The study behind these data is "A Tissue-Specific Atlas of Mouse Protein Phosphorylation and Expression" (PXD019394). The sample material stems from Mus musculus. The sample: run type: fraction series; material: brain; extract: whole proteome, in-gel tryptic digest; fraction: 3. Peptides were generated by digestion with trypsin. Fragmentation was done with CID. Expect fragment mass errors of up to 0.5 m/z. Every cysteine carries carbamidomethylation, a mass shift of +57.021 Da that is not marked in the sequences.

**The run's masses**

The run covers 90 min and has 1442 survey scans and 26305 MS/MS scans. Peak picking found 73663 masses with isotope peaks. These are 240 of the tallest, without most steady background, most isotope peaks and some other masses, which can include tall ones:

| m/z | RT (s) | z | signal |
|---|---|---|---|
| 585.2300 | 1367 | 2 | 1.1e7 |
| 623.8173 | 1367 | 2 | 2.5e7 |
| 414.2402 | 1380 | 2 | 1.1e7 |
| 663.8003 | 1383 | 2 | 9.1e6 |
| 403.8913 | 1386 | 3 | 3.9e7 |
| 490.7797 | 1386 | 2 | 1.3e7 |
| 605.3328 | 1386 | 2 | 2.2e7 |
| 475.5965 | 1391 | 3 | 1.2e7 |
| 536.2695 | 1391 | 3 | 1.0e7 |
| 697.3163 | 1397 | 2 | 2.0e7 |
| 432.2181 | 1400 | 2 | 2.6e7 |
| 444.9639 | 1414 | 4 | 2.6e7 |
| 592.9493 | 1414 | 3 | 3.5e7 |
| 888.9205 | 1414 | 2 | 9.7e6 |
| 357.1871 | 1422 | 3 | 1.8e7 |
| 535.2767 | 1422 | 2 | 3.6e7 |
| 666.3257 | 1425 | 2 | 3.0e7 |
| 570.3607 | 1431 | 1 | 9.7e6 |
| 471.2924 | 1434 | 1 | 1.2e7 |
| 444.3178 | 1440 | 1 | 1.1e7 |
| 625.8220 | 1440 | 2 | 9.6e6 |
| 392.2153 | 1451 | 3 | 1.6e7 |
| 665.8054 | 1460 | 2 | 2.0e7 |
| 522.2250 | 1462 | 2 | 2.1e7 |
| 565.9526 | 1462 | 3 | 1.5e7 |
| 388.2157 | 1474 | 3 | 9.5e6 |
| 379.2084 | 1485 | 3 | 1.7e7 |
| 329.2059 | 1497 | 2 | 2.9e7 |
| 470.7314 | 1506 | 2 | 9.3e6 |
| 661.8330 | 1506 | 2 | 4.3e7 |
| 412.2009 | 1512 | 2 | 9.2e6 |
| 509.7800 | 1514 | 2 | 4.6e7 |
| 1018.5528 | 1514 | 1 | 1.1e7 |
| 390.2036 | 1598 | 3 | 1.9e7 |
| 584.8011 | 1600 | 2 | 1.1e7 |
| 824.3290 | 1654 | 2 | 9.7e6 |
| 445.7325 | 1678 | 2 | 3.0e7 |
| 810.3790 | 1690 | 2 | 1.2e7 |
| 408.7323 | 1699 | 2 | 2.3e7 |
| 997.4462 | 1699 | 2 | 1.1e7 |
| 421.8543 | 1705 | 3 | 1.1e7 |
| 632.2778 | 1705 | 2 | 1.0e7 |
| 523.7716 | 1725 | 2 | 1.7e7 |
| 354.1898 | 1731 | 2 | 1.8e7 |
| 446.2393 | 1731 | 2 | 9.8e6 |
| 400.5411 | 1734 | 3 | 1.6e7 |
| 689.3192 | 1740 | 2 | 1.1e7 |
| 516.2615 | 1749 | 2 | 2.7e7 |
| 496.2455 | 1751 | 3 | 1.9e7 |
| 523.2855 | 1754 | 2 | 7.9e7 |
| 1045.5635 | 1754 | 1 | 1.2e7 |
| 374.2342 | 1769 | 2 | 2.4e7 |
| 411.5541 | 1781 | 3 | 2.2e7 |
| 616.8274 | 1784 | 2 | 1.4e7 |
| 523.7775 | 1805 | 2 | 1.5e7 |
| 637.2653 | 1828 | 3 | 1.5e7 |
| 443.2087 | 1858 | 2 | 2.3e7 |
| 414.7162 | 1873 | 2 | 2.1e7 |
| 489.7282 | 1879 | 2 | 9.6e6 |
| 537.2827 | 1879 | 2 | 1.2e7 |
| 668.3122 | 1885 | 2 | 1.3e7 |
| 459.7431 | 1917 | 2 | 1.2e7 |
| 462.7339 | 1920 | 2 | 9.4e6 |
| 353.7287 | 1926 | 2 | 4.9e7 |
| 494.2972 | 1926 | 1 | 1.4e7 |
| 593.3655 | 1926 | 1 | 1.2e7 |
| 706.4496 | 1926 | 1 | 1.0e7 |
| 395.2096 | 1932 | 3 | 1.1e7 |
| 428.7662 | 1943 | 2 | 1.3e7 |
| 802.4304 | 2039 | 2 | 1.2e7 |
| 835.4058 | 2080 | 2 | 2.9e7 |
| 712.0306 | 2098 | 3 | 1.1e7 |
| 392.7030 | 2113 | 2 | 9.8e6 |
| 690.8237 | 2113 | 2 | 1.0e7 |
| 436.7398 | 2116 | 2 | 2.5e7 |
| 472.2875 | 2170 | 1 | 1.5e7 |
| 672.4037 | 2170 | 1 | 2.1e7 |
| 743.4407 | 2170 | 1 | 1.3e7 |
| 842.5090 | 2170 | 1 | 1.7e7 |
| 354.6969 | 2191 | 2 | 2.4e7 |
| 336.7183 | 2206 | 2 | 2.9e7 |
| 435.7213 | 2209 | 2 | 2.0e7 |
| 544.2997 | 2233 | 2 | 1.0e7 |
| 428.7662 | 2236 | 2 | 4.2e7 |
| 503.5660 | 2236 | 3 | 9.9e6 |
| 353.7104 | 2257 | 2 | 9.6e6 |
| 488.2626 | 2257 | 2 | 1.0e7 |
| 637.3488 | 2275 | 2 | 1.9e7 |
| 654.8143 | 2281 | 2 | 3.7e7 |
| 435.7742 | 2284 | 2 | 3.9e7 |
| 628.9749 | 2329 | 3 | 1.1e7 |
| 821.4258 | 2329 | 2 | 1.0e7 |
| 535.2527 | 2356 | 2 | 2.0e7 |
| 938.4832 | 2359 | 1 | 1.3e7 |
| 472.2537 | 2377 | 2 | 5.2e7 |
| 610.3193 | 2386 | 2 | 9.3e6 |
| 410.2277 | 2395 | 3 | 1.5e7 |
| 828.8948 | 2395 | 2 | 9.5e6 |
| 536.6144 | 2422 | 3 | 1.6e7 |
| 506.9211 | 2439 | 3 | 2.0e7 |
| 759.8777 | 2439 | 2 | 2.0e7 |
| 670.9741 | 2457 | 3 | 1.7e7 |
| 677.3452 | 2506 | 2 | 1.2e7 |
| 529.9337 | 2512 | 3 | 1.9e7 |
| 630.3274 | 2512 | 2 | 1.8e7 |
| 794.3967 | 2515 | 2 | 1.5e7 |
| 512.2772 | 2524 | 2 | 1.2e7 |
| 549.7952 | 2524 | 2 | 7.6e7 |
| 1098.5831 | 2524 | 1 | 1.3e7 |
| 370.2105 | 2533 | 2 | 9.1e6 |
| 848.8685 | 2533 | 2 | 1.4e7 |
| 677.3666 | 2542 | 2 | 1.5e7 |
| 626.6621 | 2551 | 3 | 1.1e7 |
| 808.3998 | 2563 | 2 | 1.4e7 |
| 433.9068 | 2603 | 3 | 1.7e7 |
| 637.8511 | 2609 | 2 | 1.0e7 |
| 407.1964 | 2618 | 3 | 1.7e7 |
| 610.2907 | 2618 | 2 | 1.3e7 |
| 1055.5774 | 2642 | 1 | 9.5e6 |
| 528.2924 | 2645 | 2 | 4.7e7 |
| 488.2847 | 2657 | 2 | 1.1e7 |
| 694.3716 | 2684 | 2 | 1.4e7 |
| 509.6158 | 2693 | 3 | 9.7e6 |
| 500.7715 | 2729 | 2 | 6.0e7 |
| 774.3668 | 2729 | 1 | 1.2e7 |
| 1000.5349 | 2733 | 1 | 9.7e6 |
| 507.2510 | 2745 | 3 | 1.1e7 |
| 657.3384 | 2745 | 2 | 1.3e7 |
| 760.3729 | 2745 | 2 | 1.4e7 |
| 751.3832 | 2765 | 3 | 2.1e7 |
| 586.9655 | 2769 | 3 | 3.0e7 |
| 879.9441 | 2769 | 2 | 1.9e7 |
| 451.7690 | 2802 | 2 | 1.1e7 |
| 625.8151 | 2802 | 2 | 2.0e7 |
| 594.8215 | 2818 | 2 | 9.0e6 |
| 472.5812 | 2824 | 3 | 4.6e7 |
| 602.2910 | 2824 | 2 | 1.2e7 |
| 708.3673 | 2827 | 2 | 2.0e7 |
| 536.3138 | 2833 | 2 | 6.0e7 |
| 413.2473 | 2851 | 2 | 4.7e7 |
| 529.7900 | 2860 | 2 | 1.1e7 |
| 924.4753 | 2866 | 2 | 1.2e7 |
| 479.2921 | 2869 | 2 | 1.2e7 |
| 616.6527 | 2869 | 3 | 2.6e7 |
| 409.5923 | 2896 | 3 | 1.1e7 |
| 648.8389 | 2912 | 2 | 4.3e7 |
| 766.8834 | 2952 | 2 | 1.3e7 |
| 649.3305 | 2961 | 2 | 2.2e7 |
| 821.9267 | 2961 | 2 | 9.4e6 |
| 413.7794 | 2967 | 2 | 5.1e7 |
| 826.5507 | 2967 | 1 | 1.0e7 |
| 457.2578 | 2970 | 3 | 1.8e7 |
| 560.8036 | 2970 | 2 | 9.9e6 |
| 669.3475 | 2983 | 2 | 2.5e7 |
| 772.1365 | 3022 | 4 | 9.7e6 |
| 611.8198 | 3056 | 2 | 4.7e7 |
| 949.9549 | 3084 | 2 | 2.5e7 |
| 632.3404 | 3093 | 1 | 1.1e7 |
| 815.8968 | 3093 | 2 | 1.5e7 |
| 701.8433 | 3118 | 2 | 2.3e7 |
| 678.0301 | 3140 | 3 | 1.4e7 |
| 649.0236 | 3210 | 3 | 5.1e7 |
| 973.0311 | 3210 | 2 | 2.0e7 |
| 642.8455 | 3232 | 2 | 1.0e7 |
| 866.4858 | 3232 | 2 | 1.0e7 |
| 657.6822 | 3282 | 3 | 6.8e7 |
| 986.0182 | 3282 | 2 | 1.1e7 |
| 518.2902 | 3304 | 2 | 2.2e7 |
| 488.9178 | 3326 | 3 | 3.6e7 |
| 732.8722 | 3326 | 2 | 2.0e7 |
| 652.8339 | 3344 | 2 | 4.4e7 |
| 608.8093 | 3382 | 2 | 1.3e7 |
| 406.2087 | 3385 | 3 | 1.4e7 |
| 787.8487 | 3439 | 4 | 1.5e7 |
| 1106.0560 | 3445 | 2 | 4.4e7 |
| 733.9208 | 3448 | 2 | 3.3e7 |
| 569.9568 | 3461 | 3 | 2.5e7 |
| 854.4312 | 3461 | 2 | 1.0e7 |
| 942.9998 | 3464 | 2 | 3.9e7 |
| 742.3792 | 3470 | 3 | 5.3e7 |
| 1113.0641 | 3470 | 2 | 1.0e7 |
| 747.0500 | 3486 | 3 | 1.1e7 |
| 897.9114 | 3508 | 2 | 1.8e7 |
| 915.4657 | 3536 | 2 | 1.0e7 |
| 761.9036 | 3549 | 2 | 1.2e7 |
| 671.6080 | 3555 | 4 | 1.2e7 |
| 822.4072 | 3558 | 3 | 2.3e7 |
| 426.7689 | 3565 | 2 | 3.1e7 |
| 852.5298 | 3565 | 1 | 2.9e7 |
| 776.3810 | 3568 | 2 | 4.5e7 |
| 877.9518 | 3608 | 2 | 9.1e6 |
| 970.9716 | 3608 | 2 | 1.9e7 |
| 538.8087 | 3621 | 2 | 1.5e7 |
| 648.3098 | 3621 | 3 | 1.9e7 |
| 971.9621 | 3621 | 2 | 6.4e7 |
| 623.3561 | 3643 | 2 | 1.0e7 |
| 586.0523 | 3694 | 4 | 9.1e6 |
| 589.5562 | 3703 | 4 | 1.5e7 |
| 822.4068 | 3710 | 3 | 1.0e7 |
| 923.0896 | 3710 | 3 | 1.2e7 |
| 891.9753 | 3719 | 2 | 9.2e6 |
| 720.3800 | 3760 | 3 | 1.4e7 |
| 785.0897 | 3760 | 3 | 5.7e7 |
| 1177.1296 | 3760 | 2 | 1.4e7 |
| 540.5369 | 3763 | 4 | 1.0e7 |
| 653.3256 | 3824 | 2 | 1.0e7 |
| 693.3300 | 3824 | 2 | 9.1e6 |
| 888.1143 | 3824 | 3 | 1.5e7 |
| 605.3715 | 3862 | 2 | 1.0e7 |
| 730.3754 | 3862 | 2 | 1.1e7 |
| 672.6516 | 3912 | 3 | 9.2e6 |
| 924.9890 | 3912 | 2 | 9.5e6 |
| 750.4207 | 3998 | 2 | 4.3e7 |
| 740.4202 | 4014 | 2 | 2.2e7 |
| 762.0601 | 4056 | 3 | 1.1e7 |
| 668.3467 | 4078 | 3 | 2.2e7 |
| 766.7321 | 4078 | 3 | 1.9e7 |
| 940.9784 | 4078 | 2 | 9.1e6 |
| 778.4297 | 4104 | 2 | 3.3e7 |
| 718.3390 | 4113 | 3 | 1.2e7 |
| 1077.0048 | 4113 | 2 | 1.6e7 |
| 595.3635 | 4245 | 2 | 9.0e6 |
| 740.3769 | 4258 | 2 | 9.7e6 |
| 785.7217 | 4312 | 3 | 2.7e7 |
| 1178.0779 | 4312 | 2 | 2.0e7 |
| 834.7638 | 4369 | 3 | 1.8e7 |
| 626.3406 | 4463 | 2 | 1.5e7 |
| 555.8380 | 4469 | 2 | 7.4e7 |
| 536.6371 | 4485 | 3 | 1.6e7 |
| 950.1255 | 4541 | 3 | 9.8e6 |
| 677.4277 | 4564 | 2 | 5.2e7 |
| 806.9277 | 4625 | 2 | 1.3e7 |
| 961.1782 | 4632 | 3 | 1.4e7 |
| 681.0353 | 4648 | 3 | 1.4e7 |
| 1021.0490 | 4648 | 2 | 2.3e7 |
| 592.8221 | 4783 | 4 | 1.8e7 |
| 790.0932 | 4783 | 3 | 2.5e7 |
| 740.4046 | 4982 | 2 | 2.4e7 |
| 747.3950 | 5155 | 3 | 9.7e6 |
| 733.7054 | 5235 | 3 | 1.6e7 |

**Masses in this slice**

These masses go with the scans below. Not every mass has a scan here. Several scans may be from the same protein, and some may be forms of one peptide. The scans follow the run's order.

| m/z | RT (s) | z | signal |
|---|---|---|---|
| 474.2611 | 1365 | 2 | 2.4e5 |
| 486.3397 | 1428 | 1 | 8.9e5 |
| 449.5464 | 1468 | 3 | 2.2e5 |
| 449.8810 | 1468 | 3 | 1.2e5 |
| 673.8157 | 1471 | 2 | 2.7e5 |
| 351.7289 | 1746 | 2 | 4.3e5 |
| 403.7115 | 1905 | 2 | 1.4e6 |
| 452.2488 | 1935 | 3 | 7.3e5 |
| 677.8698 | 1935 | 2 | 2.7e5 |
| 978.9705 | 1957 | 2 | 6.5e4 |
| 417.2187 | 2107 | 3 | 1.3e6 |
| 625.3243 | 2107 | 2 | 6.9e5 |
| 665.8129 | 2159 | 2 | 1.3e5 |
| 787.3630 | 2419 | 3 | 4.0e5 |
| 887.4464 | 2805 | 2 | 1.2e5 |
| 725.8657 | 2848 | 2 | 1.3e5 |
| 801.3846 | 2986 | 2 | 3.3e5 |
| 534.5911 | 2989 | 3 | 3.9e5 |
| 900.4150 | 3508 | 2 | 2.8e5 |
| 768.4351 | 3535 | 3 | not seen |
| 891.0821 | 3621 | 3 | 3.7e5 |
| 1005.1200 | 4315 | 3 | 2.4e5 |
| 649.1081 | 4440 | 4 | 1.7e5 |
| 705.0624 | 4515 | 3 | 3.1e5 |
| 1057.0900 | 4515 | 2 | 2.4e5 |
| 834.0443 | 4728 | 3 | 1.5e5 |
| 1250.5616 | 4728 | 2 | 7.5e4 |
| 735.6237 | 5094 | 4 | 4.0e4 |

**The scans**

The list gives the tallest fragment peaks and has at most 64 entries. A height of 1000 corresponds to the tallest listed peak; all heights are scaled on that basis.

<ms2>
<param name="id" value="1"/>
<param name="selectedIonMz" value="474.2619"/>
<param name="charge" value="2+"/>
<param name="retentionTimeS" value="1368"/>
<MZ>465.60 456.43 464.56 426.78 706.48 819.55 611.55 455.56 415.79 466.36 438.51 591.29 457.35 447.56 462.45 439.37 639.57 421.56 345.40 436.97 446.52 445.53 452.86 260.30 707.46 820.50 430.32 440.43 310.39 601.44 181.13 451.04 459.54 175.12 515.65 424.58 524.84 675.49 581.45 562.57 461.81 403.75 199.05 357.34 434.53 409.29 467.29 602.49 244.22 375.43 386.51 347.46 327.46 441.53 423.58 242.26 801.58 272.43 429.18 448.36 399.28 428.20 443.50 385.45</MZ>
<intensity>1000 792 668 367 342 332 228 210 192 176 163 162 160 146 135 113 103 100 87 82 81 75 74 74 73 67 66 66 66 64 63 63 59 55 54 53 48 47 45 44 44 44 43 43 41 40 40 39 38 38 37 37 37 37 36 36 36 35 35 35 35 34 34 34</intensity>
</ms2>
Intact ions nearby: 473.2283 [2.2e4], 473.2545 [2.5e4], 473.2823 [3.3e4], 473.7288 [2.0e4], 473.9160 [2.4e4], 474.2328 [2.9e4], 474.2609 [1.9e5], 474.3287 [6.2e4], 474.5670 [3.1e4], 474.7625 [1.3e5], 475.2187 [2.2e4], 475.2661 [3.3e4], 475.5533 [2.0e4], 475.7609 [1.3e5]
Top candidate: KLDSELSR
Assignment confidence: good, 95%
Next best: -
What each peak is:
m/z 175.12: y1
m/z 375.43: y3
m/z 591.29: y5
m/z 706.48: y6
m/z 819.55: y7
m/z 242.26: b2
m/z 801.58: y7-H2O
m/z 465.60: precursor-H2O++
m/z 707.46: y6 iso1
m/z 820.50: y7 iso1

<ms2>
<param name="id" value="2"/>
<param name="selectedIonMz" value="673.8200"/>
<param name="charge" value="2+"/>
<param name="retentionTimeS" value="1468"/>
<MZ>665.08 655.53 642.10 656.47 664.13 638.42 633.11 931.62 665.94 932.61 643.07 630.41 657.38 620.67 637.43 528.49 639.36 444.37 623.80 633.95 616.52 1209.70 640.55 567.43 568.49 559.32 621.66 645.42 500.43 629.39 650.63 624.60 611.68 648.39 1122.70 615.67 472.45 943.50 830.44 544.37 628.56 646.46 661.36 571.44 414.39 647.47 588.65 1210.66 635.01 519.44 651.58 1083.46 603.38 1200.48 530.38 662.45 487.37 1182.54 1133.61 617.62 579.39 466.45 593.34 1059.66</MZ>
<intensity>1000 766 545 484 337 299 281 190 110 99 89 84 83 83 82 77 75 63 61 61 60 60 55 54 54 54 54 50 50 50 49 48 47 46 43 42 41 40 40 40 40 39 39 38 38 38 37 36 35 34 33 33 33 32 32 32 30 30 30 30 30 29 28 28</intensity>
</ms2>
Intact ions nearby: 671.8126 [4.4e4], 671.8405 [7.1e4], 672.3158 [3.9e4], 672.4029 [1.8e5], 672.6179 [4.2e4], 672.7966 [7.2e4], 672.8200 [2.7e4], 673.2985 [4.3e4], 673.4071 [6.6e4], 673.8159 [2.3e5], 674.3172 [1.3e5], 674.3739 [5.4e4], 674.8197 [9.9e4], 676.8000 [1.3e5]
Top candidate: HSEM[Oxidation]EEAIGTVK
Assignment confidence: firm, 99%
Next best: -
What each peak is:
m/z 1209.70: y11
m/z 630.41: b5
m/z 830.44: b7
m/z 943.50: b8
m/z 1200.48: b11
m/z 571.44: y6-NH3
m/z 1083.46: b10-H2O
m/z 1182.54: b11-H2O
m/z 665.08: precursor-H2O++
m/z 1210.66: y11 iso1

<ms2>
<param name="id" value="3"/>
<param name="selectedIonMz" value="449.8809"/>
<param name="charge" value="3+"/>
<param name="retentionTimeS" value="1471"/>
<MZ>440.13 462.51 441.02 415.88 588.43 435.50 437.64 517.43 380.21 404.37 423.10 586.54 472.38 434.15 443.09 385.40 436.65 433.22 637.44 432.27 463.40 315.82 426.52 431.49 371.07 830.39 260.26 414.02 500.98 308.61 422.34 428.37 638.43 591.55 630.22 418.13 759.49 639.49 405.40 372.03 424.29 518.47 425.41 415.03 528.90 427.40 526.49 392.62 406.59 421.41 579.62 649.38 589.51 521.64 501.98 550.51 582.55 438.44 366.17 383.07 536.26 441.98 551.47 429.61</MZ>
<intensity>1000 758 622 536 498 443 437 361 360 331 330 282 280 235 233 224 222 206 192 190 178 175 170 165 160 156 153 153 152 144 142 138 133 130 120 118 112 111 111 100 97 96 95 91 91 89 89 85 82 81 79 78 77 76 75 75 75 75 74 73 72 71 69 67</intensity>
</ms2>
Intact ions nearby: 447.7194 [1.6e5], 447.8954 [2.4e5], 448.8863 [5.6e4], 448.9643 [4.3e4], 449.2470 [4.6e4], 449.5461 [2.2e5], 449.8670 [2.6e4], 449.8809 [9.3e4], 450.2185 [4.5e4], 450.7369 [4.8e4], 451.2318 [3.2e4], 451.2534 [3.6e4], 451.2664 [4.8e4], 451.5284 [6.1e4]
Top candidate: HSEM[Oxidation]EEAIGTVK at M+1
Assignment confidence: firm, 98%
Next best: -
What each peak is:
m/z 404.37: y4
m/z 517.43: y5
m/z 588.43: y6
m/z 630.22: b5
m/z 315.82: b5++
m/z 759.49: b6
m/z 380.21: b6++
m/z 830.39: b7
m/z 415.88: b7++
m/z 472.38: b8++
m/z 500.98: b9++
m/z 405.40: y4 iso1
m/z 518.47: y5 iso1
m/z 589.51: y6 iso1

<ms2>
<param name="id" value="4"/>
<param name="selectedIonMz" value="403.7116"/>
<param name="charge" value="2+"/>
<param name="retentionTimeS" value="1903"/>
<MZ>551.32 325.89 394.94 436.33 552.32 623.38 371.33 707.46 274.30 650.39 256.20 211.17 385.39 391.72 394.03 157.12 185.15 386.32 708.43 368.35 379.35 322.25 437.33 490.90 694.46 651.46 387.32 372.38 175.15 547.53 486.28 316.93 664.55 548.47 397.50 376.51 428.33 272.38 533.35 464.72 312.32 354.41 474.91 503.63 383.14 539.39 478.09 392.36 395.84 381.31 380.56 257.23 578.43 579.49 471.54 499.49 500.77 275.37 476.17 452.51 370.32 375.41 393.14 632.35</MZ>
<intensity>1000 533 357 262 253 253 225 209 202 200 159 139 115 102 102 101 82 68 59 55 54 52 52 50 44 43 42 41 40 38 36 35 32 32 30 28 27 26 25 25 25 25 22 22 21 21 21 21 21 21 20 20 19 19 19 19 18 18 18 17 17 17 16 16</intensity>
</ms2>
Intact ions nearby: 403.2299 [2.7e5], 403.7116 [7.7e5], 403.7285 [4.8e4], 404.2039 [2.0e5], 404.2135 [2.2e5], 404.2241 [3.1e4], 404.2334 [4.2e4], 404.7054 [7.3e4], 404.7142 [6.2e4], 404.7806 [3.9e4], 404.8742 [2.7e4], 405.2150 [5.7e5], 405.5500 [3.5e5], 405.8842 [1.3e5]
Top candidate: VEAANFR
Assignment confidence: speculative, 35%
Next best: anything else - fair, 65%
What each peak is:
m/z 175.15: y1
m/z 322.25: y2
m/z 436.33: y3
m/z 707.46: y6
m/z 371.33: b4
m/z 157.12: y1-H2O
m/z 211.17: b2-H2O
m/z 272.38: a3
m/z 394.94: precursor-H2O++
m/z 372.38: b4 iso1
m/z 437.33: y3 iso1
m/z 708.43: y6 iso1

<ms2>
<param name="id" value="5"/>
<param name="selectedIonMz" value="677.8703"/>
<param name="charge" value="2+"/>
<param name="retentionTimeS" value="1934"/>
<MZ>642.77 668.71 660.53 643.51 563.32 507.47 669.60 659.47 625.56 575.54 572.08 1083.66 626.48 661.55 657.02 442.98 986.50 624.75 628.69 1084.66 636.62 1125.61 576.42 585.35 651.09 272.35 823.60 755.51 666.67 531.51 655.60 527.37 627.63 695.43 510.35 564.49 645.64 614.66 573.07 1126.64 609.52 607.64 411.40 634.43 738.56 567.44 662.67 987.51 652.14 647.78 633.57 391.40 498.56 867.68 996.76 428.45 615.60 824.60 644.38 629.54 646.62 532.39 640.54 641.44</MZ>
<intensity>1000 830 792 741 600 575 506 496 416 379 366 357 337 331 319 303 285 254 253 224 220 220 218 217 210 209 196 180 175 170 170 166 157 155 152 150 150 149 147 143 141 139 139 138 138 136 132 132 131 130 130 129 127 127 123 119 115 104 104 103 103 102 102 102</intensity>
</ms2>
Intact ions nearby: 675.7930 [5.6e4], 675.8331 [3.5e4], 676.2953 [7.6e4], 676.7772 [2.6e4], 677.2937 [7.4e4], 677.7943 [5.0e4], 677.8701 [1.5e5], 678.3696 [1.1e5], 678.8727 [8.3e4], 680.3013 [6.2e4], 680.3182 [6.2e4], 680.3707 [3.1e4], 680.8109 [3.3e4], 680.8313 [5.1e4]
Top candidate: VIEEEEVVRPR
Assignment confidence: firm, 99%
Next best: -
What each peak is:
m/z 272.35: y2
m/z 428.45: y3
m/z 527.37: y4
m/z 755.51: y6
m/z 442.98: y7++
m/z 507.47: y8++
m/z 572.08: y9++
m/z 1083.66: b9
m/z 510.35: y4-NH3
m/z 668.71: precursor-H2O++
m/z 1084.66: b9 iso1

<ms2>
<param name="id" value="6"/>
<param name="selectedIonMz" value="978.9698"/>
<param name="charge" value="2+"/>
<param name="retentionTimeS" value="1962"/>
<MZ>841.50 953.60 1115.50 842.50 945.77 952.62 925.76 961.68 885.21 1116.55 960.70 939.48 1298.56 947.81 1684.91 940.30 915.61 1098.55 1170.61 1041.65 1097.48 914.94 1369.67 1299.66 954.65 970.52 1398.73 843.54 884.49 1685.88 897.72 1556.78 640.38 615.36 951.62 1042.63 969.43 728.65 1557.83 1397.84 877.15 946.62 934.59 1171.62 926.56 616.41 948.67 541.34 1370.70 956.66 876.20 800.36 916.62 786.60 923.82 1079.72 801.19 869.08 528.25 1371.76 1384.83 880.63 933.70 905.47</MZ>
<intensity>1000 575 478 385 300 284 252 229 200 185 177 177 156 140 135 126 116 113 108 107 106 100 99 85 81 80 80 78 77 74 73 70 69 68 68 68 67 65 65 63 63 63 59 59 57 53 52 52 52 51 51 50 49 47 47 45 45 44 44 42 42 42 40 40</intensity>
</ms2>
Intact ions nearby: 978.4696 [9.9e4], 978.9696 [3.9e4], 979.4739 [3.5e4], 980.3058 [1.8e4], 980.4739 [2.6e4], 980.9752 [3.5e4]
Top candidate: ETTQVVQEAEPESGAQPR at M+1
Assignment confidence: good, 90%
Next best: -
What each peak is:
m/z 528.25: y5
m/z 615.36: y6
m/z 841.50: y8
m/z 970.52: y9
m/z 1041.65: y10
m/z 1170.61: y11
m/z 1298.56: y12
m/z 1397.84: y13
m/z 786.60: b7
m/z 915.61: b8
m/z 1115.50: b10
m/z 1556.78: b15
m/z 1684.91: b16
m/z 952.62: y9-H2O
m/z 541.34: b5-H2O
m/z 640.38: b6-H2O
m/z 1097.48: b10-H2O
m/z 1098.55: b10-NH3
m/z 842.50: y8 iso1
m/z 916.62: b8 iso1
m/z 1042.63: y10 iso1
m/z 1116.55: b10 iso1
m/z 1171.62: y11 iso1
m/z 1299.66: y12 iso1
m/z 1557.83: b15 iso1
m/z 1685.88: b16 iso1

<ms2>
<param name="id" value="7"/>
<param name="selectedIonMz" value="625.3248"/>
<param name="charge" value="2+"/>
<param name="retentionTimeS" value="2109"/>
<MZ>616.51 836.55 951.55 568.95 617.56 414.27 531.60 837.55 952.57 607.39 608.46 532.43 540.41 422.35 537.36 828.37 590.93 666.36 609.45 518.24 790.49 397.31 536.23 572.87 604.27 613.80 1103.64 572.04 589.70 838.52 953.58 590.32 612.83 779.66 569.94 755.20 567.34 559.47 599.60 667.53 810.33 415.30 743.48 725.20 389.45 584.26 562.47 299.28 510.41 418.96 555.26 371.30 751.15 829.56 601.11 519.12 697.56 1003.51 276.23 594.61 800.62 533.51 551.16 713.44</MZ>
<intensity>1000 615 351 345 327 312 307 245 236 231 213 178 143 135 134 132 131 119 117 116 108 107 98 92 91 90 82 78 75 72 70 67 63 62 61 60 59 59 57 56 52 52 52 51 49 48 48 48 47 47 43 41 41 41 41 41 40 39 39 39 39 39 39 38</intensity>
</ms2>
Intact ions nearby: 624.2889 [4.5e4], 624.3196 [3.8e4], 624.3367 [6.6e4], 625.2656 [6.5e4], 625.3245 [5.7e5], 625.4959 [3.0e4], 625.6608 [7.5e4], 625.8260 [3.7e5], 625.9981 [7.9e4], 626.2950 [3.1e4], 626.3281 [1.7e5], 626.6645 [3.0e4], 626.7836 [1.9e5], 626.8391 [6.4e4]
Top candidate: LGQN[Deamidated]GIEDFKK
Assignment confidence: firm, 99%
Next best: -
What each peak is:
m/z 422.35: y3
m/z 537.36: y4
m/z 666.36: y5
m/z 836.55: y7
m/z 418.96: y7++
m/z 951.55: y8
m/z 540.41: y9++
m/z 568.95: y10++
m/z 299.28: b3
m/z 414.27: b4
m/z 584.26: b6
m/z 713.44: b7
m/z 828.37: b8
m/z 1103.64: b10
m/z 397.31: b4-NH3
m/z 567.34: b6-NH3
m/z 810.33: b8-H2O
m/z 616.51: precursor-H2O++
m/z 415.30: b4 iso1
m/z 667.53: y5 iso1
m/z 829.56: b8 iso1
m/z 837.55: y7 iso1
m/z 952.57: y8 iso1

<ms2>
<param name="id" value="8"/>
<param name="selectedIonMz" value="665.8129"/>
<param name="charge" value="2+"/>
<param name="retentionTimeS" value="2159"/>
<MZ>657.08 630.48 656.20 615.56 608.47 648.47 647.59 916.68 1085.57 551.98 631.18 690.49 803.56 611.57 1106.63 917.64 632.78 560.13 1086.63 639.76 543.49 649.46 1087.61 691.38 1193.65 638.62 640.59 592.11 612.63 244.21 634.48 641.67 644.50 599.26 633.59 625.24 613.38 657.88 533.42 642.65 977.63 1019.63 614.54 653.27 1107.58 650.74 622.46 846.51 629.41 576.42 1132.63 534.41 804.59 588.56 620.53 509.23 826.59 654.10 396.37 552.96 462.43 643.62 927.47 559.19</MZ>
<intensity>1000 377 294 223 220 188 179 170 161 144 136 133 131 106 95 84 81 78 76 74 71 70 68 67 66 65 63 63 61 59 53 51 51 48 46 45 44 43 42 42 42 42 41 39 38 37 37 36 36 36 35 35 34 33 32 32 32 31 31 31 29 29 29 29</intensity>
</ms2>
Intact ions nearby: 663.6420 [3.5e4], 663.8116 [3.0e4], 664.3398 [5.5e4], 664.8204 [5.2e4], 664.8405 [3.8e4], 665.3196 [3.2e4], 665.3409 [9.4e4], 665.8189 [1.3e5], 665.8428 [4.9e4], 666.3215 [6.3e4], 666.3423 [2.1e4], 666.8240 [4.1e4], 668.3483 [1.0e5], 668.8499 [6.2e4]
Top candidate: HSEMEEAIGTVK
Assignment confidence: good, 90%
Next best: -
What each peak is:
m/z 846.51: y8
m/z 977.63: y9
m/z 1106.63: y10
m/z 1193.65: y11
m/z 927.47: b8
m/z 1085.57: b10
m/z 657.08: precursor-H2O++
m/z 1086.63: b10 iso1
m/z 1107.58: y10 iso1

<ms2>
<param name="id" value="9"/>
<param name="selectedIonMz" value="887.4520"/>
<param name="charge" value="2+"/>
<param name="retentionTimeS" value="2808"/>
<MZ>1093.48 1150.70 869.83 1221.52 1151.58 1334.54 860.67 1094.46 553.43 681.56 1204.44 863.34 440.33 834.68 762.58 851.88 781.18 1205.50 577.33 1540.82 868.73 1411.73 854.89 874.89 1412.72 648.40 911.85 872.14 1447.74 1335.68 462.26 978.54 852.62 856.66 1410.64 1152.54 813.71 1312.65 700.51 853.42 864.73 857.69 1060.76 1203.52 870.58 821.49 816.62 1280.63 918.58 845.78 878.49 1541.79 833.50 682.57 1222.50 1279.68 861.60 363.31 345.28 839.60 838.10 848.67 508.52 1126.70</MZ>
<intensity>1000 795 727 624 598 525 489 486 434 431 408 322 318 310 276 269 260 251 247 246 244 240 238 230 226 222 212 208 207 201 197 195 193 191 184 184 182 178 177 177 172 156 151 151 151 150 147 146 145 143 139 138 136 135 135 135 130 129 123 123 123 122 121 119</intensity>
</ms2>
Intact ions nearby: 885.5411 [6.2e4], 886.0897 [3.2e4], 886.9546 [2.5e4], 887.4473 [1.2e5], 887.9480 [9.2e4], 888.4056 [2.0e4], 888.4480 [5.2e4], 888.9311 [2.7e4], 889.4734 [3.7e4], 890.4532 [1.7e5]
Top candidate: AAALLLQN[Deamidated]DTNADVESK
Assignment confidence: firm, 98%
Next best: -
What each peak is:
m/z 363.31: y3
m/z 462.26: y4
m/z 577.33: y5
m/z 648.40: y6
m/z 863.34: y8
m/z 978.54: y9
m/z 1093.48: y10
m/z 1221.52: y11
m/z 1334.54: y12
m/z 1447.74: y13
m/z 781.18: y14++
m/z 816.62: y15++
m/z 851.88: y16++
m/z 440.33: b5
m/z 553.43: b6
m/z 681.56: b7
m/z 1126.70: b11
m/z 1312.65: b13
m/z 1411.73: b14
m/z 1540.82: b15
m/z 345.28: y3-H2O
m/z 1203.52: y11-H2O
m/z 878.49: precursor-H2O++
m/z 682.57: b7 iso1
m/z 1094.46: y10 iso1
m/z 1222.50: y11 iso1
m/z 1335.68: y12 iso1
m/z 1412.72: b14 iso1
m/z 1541.79: b15 iso1

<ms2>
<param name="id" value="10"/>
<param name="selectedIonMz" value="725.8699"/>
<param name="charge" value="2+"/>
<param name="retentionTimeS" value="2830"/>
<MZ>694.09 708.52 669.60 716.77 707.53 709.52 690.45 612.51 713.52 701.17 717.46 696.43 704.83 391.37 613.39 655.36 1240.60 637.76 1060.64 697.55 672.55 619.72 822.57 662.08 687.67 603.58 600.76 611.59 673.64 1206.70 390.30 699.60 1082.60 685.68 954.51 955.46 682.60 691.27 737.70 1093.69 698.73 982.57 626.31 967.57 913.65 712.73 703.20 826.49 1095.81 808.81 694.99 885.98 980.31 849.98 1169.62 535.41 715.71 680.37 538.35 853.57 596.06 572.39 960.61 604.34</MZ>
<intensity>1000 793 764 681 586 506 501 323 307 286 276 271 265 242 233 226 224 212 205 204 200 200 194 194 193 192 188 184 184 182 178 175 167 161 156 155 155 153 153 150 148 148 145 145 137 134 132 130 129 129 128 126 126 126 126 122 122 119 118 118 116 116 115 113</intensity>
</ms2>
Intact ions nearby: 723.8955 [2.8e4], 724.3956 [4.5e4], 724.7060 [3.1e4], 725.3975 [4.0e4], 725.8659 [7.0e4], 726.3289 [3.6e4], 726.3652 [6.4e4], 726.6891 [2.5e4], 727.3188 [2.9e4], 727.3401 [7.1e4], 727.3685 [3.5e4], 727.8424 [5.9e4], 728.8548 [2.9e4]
Top candidate: LPASGATDISFPM[Oxidation]K
Assignment confidence: good, 90%
Next best: -
What each peak is:
m/z 391.37: y3
m/z 538.35: y4
m/z 853.57: y7
m/z 954.51: y8
m/z 1082.60: y10
m/z 1169.62: y11
m/z 1240.60: y12
m/z 669.60: y13++
m/z 713.52: b8
m/z 826.49: b9
m/z 913.65: b10
m/z 1060.64: b11
m/z 716.77: precursor-H2O++

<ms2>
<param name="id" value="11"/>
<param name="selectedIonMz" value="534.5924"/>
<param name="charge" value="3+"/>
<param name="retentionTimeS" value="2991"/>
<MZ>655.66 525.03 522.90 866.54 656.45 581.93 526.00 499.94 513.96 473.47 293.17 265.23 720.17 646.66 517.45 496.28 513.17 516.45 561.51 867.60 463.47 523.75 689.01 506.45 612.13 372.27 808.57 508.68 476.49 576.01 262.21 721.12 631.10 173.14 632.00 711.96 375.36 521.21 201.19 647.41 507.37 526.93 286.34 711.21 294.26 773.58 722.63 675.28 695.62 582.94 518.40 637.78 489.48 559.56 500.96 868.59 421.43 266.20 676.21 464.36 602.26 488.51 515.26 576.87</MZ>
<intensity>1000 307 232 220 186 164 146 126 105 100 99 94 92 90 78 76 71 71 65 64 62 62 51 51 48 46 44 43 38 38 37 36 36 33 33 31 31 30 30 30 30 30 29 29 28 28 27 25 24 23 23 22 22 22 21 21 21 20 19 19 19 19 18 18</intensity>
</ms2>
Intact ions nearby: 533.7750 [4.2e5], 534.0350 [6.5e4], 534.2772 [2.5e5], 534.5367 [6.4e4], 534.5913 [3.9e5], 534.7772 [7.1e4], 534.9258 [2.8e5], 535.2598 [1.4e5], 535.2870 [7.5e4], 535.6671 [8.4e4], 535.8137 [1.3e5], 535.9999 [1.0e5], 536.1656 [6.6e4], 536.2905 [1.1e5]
Top candidate: YESTAVYLDTHFR
Assignment confidence: good, 95%
Next best: -
What each peak is:
m/z 675.28: y5
m/z 561.51: y9++
m/z 655.66: y11++
m/z 720.17: y12++
m/z 293.17: b2
m/z 265.23: a2
m/z 646.66: y11-H2O++ or y11-NH3++

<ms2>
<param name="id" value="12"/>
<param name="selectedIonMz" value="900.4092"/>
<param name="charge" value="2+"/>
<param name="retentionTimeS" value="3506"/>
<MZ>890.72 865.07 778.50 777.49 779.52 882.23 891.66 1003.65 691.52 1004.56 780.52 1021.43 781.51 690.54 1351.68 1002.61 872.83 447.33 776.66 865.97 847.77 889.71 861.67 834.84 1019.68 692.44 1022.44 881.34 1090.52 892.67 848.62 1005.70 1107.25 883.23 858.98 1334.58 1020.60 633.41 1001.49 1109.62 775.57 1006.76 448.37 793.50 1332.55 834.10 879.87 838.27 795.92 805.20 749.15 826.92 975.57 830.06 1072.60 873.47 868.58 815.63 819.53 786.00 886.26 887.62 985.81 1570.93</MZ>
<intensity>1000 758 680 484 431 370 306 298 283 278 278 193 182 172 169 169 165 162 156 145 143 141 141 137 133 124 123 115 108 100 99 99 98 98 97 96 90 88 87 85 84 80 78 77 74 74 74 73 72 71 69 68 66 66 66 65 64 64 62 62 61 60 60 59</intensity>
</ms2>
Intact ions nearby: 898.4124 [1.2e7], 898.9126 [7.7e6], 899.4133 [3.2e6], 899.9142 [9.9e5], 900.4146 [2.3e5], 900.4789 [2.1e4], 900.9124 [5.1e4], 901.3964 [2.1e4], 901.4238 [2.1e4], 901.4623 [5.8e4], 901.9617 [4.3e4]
Top candidate: no peptide assigned

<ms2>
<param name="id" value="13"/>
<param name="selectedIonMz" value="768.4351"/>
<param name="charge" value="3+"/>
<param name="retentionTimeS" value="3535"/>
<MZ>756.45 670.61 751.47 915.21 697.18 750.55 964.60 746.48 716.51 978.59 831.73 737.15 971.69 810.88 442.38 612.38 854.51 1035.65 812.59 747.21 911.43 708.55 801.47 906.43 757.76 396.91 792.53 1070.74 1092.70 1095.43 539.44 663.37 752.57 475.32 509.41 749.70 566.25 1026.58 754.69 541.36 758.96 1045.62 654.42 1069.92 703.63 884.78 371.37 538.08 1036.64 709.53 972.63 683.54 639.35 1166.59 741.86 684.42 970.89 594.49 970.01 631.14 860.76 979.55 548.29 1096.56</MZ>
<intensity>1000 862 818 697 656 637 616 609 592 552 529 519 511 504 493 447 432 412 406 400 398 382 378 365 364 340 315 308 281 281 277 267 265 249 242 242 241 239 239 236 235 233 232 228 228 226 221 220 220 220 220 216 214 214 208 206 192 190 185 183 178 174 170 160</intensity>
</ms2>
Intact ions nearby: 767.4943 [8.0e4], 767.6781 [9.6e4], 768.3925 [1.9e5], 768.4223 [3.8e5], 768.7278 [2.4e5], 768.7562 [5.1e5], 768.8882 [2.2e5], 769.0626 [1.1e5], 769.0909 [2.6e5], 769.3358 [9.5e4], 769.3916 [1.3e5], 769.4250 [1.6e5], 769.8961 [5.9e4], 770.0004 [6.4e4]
Top candidate: IVQGLGVM[Oxidation]PPKAGQTITVAAHAK
Assignment confidence: speculative, 35%
Next best: anything else - fair, 65%
What each peak is:
m/z 1095.43: y22++
m/z 747.21: b15++
m/z 854.51: b17++
m/z 639.35: a7 or y13-H2O++
m/z 911.43: y9 or b9

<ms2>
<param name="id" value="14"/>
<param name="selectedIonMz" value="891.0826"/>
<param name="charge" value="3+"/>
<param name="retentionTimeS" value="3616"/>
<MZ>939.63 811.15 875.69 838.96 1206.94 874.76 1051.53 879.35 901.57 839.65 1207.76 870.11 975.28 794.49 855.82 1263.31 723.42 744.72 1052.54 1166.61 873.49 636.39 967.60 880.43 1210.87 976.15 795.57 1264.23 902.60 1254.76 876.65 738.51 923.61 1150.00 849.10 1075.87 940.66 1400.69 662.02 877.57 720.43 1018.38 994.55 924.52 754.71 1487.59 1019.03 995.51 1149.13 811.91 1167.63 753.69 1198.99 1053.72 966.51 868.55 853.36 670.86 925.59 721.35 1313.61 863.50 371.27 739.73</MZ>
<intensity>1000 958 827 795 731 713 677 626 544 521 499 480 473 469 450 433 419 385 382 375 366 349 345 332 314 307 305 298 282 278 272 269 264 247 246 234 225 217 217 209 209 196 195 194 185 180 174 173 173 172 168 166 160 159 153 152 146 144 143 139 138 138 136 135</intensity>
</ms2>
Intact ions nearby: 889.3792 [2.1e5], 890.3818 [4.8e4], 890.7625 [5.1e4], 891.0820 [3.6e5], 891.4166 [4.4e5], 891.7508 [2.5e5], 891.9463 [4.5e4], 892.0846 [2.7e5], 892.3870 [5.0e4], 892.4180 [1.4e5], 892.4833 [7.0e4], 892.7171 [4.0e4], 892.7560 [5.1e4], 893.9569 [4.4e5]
Top candidate: NHHVHLYPWSSFDGAEASNFDIK
Assignment confidence: firm, 99%
Next best: -
What each peak is:
m/z 636.39: y5
m/z 723.42: y6
m/z 794.49: y7
m/z 923.61: y8
m/z 994.55: y9
m/z 1051.53: y10
m/z 1166.61: y11
m/z 1313.61: y12
m/z 1400.69: y13
m/z 1487.59: y14
m/z 744.72: y14++
m/z 967.60: y17++
m/z 1210.87: y21++
m/z 853.36: y22+++
m/z 738.51: b6
m/z 901.57: b7
m/z 753.69: b12++
m/z 811.15: b13++
m/z 839.65: b14++
m/z 874.76: b15++
m/z 939.63: b16++
m/z 975.28: b17++
m/z 1018.38: b18++
m/z 1075.87: b19++
m/z 1149.13: b20++
m/z 1206.94: b21++
m/z 1263.31: b22++
m/z 371.27: b3-H2O
m/z 720.43: b6-H2O
m/z 670.86: b11-H2O++
m/z 795.57: y7 iso1
m/z 902.60: b7 iso1
m/z 924.52: y8 iso1
m/z 1052.54: y10 iso1

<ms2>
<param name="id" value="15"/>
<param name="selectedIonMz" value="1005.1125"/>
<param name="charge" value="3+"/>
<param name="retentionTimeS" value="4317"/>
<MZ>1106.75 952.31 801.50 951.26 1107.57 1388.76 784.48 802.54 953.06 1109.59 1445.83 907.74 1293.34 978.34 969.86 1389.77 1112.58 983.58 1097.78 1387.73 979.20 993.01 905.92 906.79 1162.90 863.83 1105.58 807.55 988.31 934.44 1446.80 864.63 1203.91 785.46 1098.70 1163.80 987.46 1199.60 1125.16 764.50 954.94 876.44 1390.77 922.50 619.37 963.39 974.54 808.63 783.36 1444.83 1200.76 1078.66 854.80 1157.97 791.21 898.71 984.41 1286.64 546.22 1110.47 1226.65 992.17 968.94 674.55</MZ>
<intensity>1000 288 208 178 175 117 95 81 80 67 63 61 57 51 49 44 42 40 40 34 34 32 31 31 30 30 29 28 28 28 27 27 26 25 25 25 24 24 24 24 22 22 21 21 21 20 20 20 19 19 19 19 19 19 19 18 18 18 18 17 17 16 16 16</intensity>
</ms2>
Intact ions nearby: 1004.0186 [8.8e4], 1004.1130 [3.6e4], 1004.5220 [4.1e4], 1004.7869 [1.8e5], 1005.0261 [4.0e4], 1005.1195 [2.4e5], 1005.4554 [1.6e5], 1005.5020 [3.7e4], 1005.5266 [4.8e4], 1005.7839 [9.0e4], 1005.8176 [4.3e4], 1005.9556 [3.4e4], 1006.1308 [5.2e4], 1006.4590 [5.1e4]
Top candidate: NLEAPYIPDVSSPSDTSN[Deamidated]FDVDDDMLR
Assignment confidence: fair, 75%
Next best: anything else - speculative, 25%
What each peak is:
m/z 978.34: y8
m/z 951.26: y17++
m/z 1106.75: y20++
m/z 801.50: b7
m/z 1112.58: b10
m/z 1199.60: b11
m/z 784.48: b7-NH3 or b15-H2O++
m/z 802.54: b7 iso1
m/z 979.20: y8 iso1
m/z 1200.76: b11 iso1

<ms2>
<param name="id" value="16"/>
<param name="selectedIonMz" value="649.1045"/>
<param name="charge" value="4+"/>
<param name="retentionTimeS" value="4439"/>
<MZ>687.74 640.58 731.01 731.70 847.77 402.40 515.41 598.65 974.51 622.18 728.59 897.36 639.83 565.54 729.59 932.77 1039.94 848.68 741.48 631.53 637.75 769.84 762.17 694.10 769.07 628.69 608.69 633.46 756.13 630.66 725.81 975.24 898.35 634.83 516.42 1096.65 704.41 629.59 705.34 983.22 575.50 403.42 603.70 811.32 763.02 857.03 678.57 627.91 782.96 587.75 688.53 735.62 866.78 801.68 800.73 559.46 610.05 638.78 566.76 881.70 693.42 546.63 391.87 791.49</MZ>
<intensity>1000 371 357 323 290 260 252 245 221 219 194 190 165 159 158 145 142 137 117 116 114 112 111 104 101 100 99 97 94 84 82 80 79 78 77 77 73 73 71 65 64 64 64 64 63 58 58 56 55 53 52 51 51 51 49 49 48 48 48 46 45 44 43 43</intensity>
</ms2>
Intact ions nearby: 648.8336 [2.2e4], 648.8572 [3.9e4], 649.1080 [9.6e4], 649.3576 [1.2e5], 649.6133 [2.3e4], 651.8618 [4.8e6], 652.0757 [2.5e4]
Top candidate: SGFTPLHIAAHYGN[Deamidated]INVATLLLNR
Assignment confidence: tentative, 40%
Next best: SGFTPLHIAAHYGNIN[Deamidated]VATLLLNR - tentative, 40%; anything else - speculative, 20%
What each peak is, assuming the first:
m/z 402.40: y3
m/z 515.41: y4
m/z 628.69: y5
m/z 731.70: y13++
m/z 897.36: b17++
m/z 1039.94: b20++
m/z 694.10: b20+++
m/z 1096.65: b21++
m/z 881.70: y8-H2O
m/z 403.42: y3 iso1
m/z 516.42: y4 iso1

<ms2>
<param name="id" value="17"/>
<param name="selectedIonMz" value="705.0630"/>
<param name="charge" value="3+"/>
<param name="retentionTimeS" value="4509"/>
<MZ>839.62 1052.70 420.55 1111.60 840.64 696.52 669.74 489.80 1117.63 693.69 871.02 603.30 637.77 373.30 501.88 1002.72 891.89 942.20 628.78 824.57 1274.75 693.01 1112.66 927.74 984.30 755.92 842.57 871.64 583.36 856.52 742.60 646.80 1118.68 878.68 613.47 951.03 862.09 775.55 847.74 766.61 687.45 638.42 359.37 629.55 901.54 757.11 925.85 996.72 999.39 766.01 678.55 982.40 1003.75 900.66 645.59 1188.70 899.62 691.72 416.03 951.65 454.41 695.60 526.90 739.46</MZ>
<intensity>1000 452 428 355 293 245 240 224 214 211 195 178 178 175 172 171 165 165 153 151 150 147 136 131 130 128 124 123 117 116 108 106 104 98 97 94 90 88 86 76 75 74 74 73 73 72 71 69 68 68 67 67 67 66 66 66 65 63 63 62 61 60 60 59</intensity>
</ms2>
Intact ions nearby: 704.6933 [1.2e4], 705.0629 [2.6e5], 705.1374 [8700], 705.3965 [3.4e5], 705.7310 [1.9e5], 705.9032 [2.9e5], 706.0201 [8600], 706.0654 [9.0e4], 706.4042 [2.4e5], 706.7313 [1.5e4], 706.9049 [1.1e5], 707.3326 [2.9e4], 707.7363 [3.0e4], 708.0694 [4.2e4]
Top candidate: VLCPIIQTADYPINLAAIK
Assignment confidence: firm, 99%
Next best: -
What each peak is:
m/z 742.60: y7
m/z 839.62: y8
m/z 420.55: y8++
m/z 1002.72: y9
m/z 501.88: y9++
m/z 1117.63: y10
m/z 1188.70: y11
m/z 645.59: y12++
m/z 766.01: y14++
m/z 871.02: y16++
m/z 951.03: y17++
m/z 373.30: b3
m/z 583.36: b5
m/z 696.52: b6
m/z 824.57: b7
m/z 996.72: b9
m/z 1111.60: b10
m/z 1274.75: b11
m/z 637.77: b11++
m/z 856.52: b15++
m/z 927.74: b17++
m/z 984.30: b18++
m/z 862.09: y16-H2O++
m/z 942.20: y17-H2O++
m/z 678.55: b6-H2O
m/z 847.74: b15-H2O++
m/z 840.64: y8 iso1
m/z 1003.75: y9 iso1
m/z 1112.66: b10 iso1
m/z 1118.68: y10 iso1

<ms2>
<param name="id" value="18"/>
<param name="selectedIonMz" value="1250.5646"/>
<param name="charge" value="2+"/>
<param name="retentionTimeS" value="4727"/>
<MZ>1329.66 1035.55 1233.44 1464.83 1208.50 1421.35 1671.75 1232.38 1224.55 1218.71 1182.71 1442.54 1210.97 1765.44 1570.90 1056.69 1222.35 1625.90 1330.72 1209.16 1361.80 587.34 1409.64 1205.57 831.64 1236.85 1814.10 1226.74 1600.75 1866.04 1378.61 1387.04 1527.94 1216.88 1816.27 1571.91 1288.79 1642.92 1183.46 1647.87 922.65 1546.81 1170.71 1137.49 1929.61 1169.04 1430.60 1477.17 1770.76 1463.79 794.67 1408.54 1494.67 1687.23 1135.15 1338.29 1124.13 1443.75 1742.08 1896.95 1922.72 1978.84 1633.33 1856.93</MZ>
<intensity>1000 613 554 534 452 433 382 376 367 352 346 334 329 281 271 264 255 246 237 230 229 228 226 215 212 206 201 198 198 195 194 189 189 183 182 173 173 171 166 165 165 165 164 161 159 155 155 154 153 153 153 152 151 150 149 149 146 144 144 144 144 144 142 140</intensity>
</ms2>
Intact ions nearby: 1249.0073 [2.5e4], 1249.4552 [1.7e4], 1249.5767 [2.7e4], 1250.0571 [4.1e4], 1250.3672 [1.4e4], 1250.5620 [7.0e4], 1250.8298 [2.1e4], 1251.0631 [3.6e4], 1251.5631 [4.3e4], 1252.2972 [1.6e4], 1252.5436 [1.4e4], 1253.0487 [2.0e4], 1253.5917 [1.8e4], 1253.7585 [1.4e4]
Top candidate: VCQPDEVTQIFFGFEDEPDAR at M+1
Assignment confidence: firm, 99%
Next best: -
What each peak is:
m/z 587.34: y5
m/z 831.64: y7
m/z 1035.55: y9
m/z 1182.71: y10
m/z 1329.66: y11
m/z 1442.54: y12
m/z 1570.90: y13
m/z 1671.75: y14
m/z 1770.76: y15
m/z 1056.69: y18++
m/z 1170.71: b10
m/z 1464.83: b12
m/z 1330.72: y11 iso1
m/z 1571.91: y13 iso1

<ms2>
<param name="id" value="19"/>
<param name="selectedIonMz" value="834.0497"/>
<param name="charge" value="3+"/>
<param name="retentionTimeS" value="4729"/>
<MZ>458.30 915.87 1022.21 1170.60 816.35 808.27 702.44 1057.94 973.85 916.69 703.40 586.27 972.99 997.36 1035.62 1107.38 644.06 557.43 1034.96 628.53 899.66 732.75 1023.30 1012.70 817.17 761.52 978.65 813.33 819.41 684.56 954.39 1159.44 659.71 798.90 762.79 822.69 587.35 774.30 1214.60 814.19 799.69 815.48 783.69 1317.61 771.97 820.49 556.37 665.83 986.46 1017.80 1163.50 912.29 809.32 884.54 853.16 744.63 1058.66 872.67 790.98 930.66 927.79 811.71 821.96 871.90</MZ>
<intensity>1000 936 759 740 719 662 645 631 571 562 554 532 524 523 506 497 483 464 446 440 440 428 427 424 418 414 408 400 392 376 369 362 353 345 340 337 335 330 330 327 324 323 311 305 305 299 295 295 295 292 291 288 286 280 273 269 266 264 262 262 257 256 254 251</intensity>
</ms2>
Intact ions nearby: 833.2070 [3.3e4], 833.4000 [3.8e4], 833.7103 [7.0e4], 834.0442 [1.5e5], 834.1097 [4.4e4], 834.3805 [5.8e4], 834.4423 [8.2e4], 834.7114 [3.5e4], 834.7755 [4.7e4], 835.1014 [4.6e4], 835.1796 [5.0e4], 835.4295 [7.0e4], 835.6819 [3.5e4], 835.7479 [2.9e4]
Top candidate: VCQPDEVTQIFFGFEDEPDAR at M+1
Assignment confidence: good, 90%
Next best: -
What each peak is:
m/z 458.30: y4
m/z 702.44: y6
m/z 978.65: y8
m/z 1035.62: y9
m/z 1170.60: b10
m/z 586.27: b10++
m/z 1317.61: b11
m/z 659.71: b11++
m/z 761.52: b13++
m/z 899.66: b15++
m/z 1163.50: b20++

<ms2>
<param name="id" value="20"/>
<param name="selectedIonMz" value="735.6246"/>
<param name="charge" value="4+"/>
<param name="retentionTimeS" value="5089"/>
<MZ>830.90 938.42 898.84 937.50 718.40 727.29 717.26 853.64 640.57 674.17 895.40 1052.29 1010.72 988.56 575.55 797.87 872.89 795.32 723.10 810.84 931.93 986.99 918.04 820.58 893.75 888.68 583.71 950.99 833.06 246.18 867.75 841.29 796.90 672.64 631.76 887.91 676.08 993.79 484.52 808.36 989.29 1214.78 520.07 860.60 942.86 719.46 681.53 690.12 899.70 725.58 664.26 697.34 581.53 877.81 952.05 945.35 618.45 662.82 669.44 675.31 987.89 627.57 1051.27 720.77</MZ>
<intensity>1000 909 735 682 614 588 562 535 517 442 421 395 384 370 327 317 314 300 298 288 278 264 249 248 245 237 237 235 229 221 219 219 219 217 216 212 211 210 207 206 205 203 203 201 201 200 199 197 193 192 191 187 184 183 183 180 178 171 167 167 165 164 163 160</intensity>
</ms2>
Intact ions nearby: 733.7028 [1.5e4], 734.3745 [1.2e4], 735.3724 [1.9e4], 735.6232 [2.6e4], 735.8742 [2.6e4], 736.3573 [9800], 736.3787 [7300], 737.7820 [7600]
Top candidate: KESVAHWEAQIAEIIQ[Deamidated]WVSDEKDAR
Assignment confidence: tentative, 55%
Next best: KESVAHWEAQIAEIIQWVSDEKDAR at M+1 - tentative, 45%
What each peak is, assuming the first:
m/z 246.18: y2
m/z 618.45: y5
m/z 795.32: y13++
m/z 830.90: y14++
m/z 887.91: y15++
m/z 986.99: y17++
m/z 833.06: y21+++
m/z 484.52: b8++
m/z 520.07: b9++
m/z 583.71: b10++
m/z 640.57: b11++
m/z 676.08: b12++
m/z 796.90: b14++
m/z 853.64: b15++
m/z 918.04: b16++
m/z 898.84: b23+++

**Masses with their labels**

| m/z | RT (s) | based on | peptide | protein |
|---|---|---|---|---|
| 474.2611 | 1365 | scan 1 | KLDSELSR | Adgrb1 |
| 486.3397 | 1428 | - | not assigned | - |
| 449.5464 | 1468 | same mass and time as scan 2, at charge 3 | HSEM[Oxidation]EEAIGTVK | Cdc42bpb |
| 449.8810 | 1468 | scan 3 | HSEM[Oxidation]EEAIGTVK at M+1 | Cdc42bpb |
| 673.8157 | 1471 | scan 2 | HSEM[Oxidation]EEAIGTVK | Cdc42bpb |
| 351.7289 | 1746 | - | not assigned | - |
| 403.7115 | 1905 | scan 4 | VEAANFR (only a guess) | Ggt7, if the peptide is right |
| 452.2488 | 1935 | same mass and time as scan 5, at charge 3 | VIEEEEVVRPR | Znfx1 |
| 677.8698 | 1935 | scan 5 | VIEEEEVVRPR | Znfx1 |
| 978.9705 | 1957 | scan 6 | ETTQVVQEAEPESGAQPR at M+1 | - |
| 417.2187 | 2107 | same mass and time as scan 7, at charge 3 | LGQN[Deamidated]GIEDFKK | Cdc42bpb (or a close relative) |
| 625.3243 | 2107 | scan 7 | LGQN[Deamidated]GIEDFKK | Cdc42bpb (or a close relative) |
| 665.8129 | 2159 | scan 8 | HSEMEEAIGTVK | Cdc42bpb |
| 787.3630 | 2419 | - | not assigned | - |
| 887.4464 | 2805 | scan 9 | AAALLLQN[Deamidated]DTNADVESK | Ank3 |
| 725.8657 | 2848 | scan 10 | LPASGATDISFPM[Oxidation]K | Adgrb1 |
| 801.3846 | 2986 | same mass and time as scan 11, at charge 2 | YESTAVYLDTHFR | Znfx1 |
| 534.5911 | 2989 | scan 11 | YESTAVYLDTHFR | Znfx1 |
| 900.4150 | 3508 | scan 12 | not assigned | - |
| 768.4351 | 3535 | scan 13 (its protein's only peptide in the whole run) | IVQGLGVM[Oxidation]PPKAGQTITVAAHAK (only a guess) | Nfrkb, if the peptide is right (rests on one peptide) |
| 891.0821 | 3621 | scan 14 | NHHVHLYPWSSFDGAEASNFDIK | Cdc42bpb |
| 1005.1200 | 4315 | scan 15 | NLEAPYIPDVSSPSDTSN[Deamidated]FDVDDDMLR (uncertain) | Cdc42bpb, if the peptide is right |
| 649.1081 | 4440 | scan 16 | SGFTPLHIAAHYGN[Deamidated]INVATLLLNR (only a guess) | Ank3, if the peptide is right |
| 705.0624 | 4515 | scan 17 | VLCPIIQTADYPINLAAIK | Clasp1 (or a close relative) |
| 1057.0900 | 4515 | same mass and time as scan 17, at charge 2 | VLCPIIQTADYPINLAAIK | Clasp1 (or a close relative) |
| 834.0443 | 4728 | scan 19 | VCQPDEVTQIFFGFEDEPDAR at M+1 | Znfx1 |
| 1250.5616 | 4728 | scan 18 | VCQPDEVTQIFFGFEDEPDAR at M+1 | Znfx1 |
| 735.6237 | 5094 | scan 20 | KESVAHWEAQIAEIIQ[Deamidated]WVSDEKDAR (uncertain) | Cdc42bpb |

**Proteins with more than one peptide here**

- Scans 1 and 10: 2 peptides of Adhesion G protein-coupled receptor B1 (Adgrb1, Q3UHD1). These scans cover residues 776-789 and 1326-1333 of its 1582 residues.
- Scans 2, 3, 7, 8, 14 and 20: 4 peptides of Serine/threonine-protein kinase MRCK beta (Cdc42bpb, Q7TT50). These scans cover residues 328-338, 748-759, 808-832 and 1301-1323 of its 1713 residues. 1 of the peptides could also come from a close relative. Scan 15 may belong here too.
- Scans 5, 11, 18 and 19: 3 peptides of NFX1-type zinc finger-containing protein 1 (Znfx1, Q8R151). These scans cover residues 355-367, 830-840 and 1556-1576 of its 1909 residues.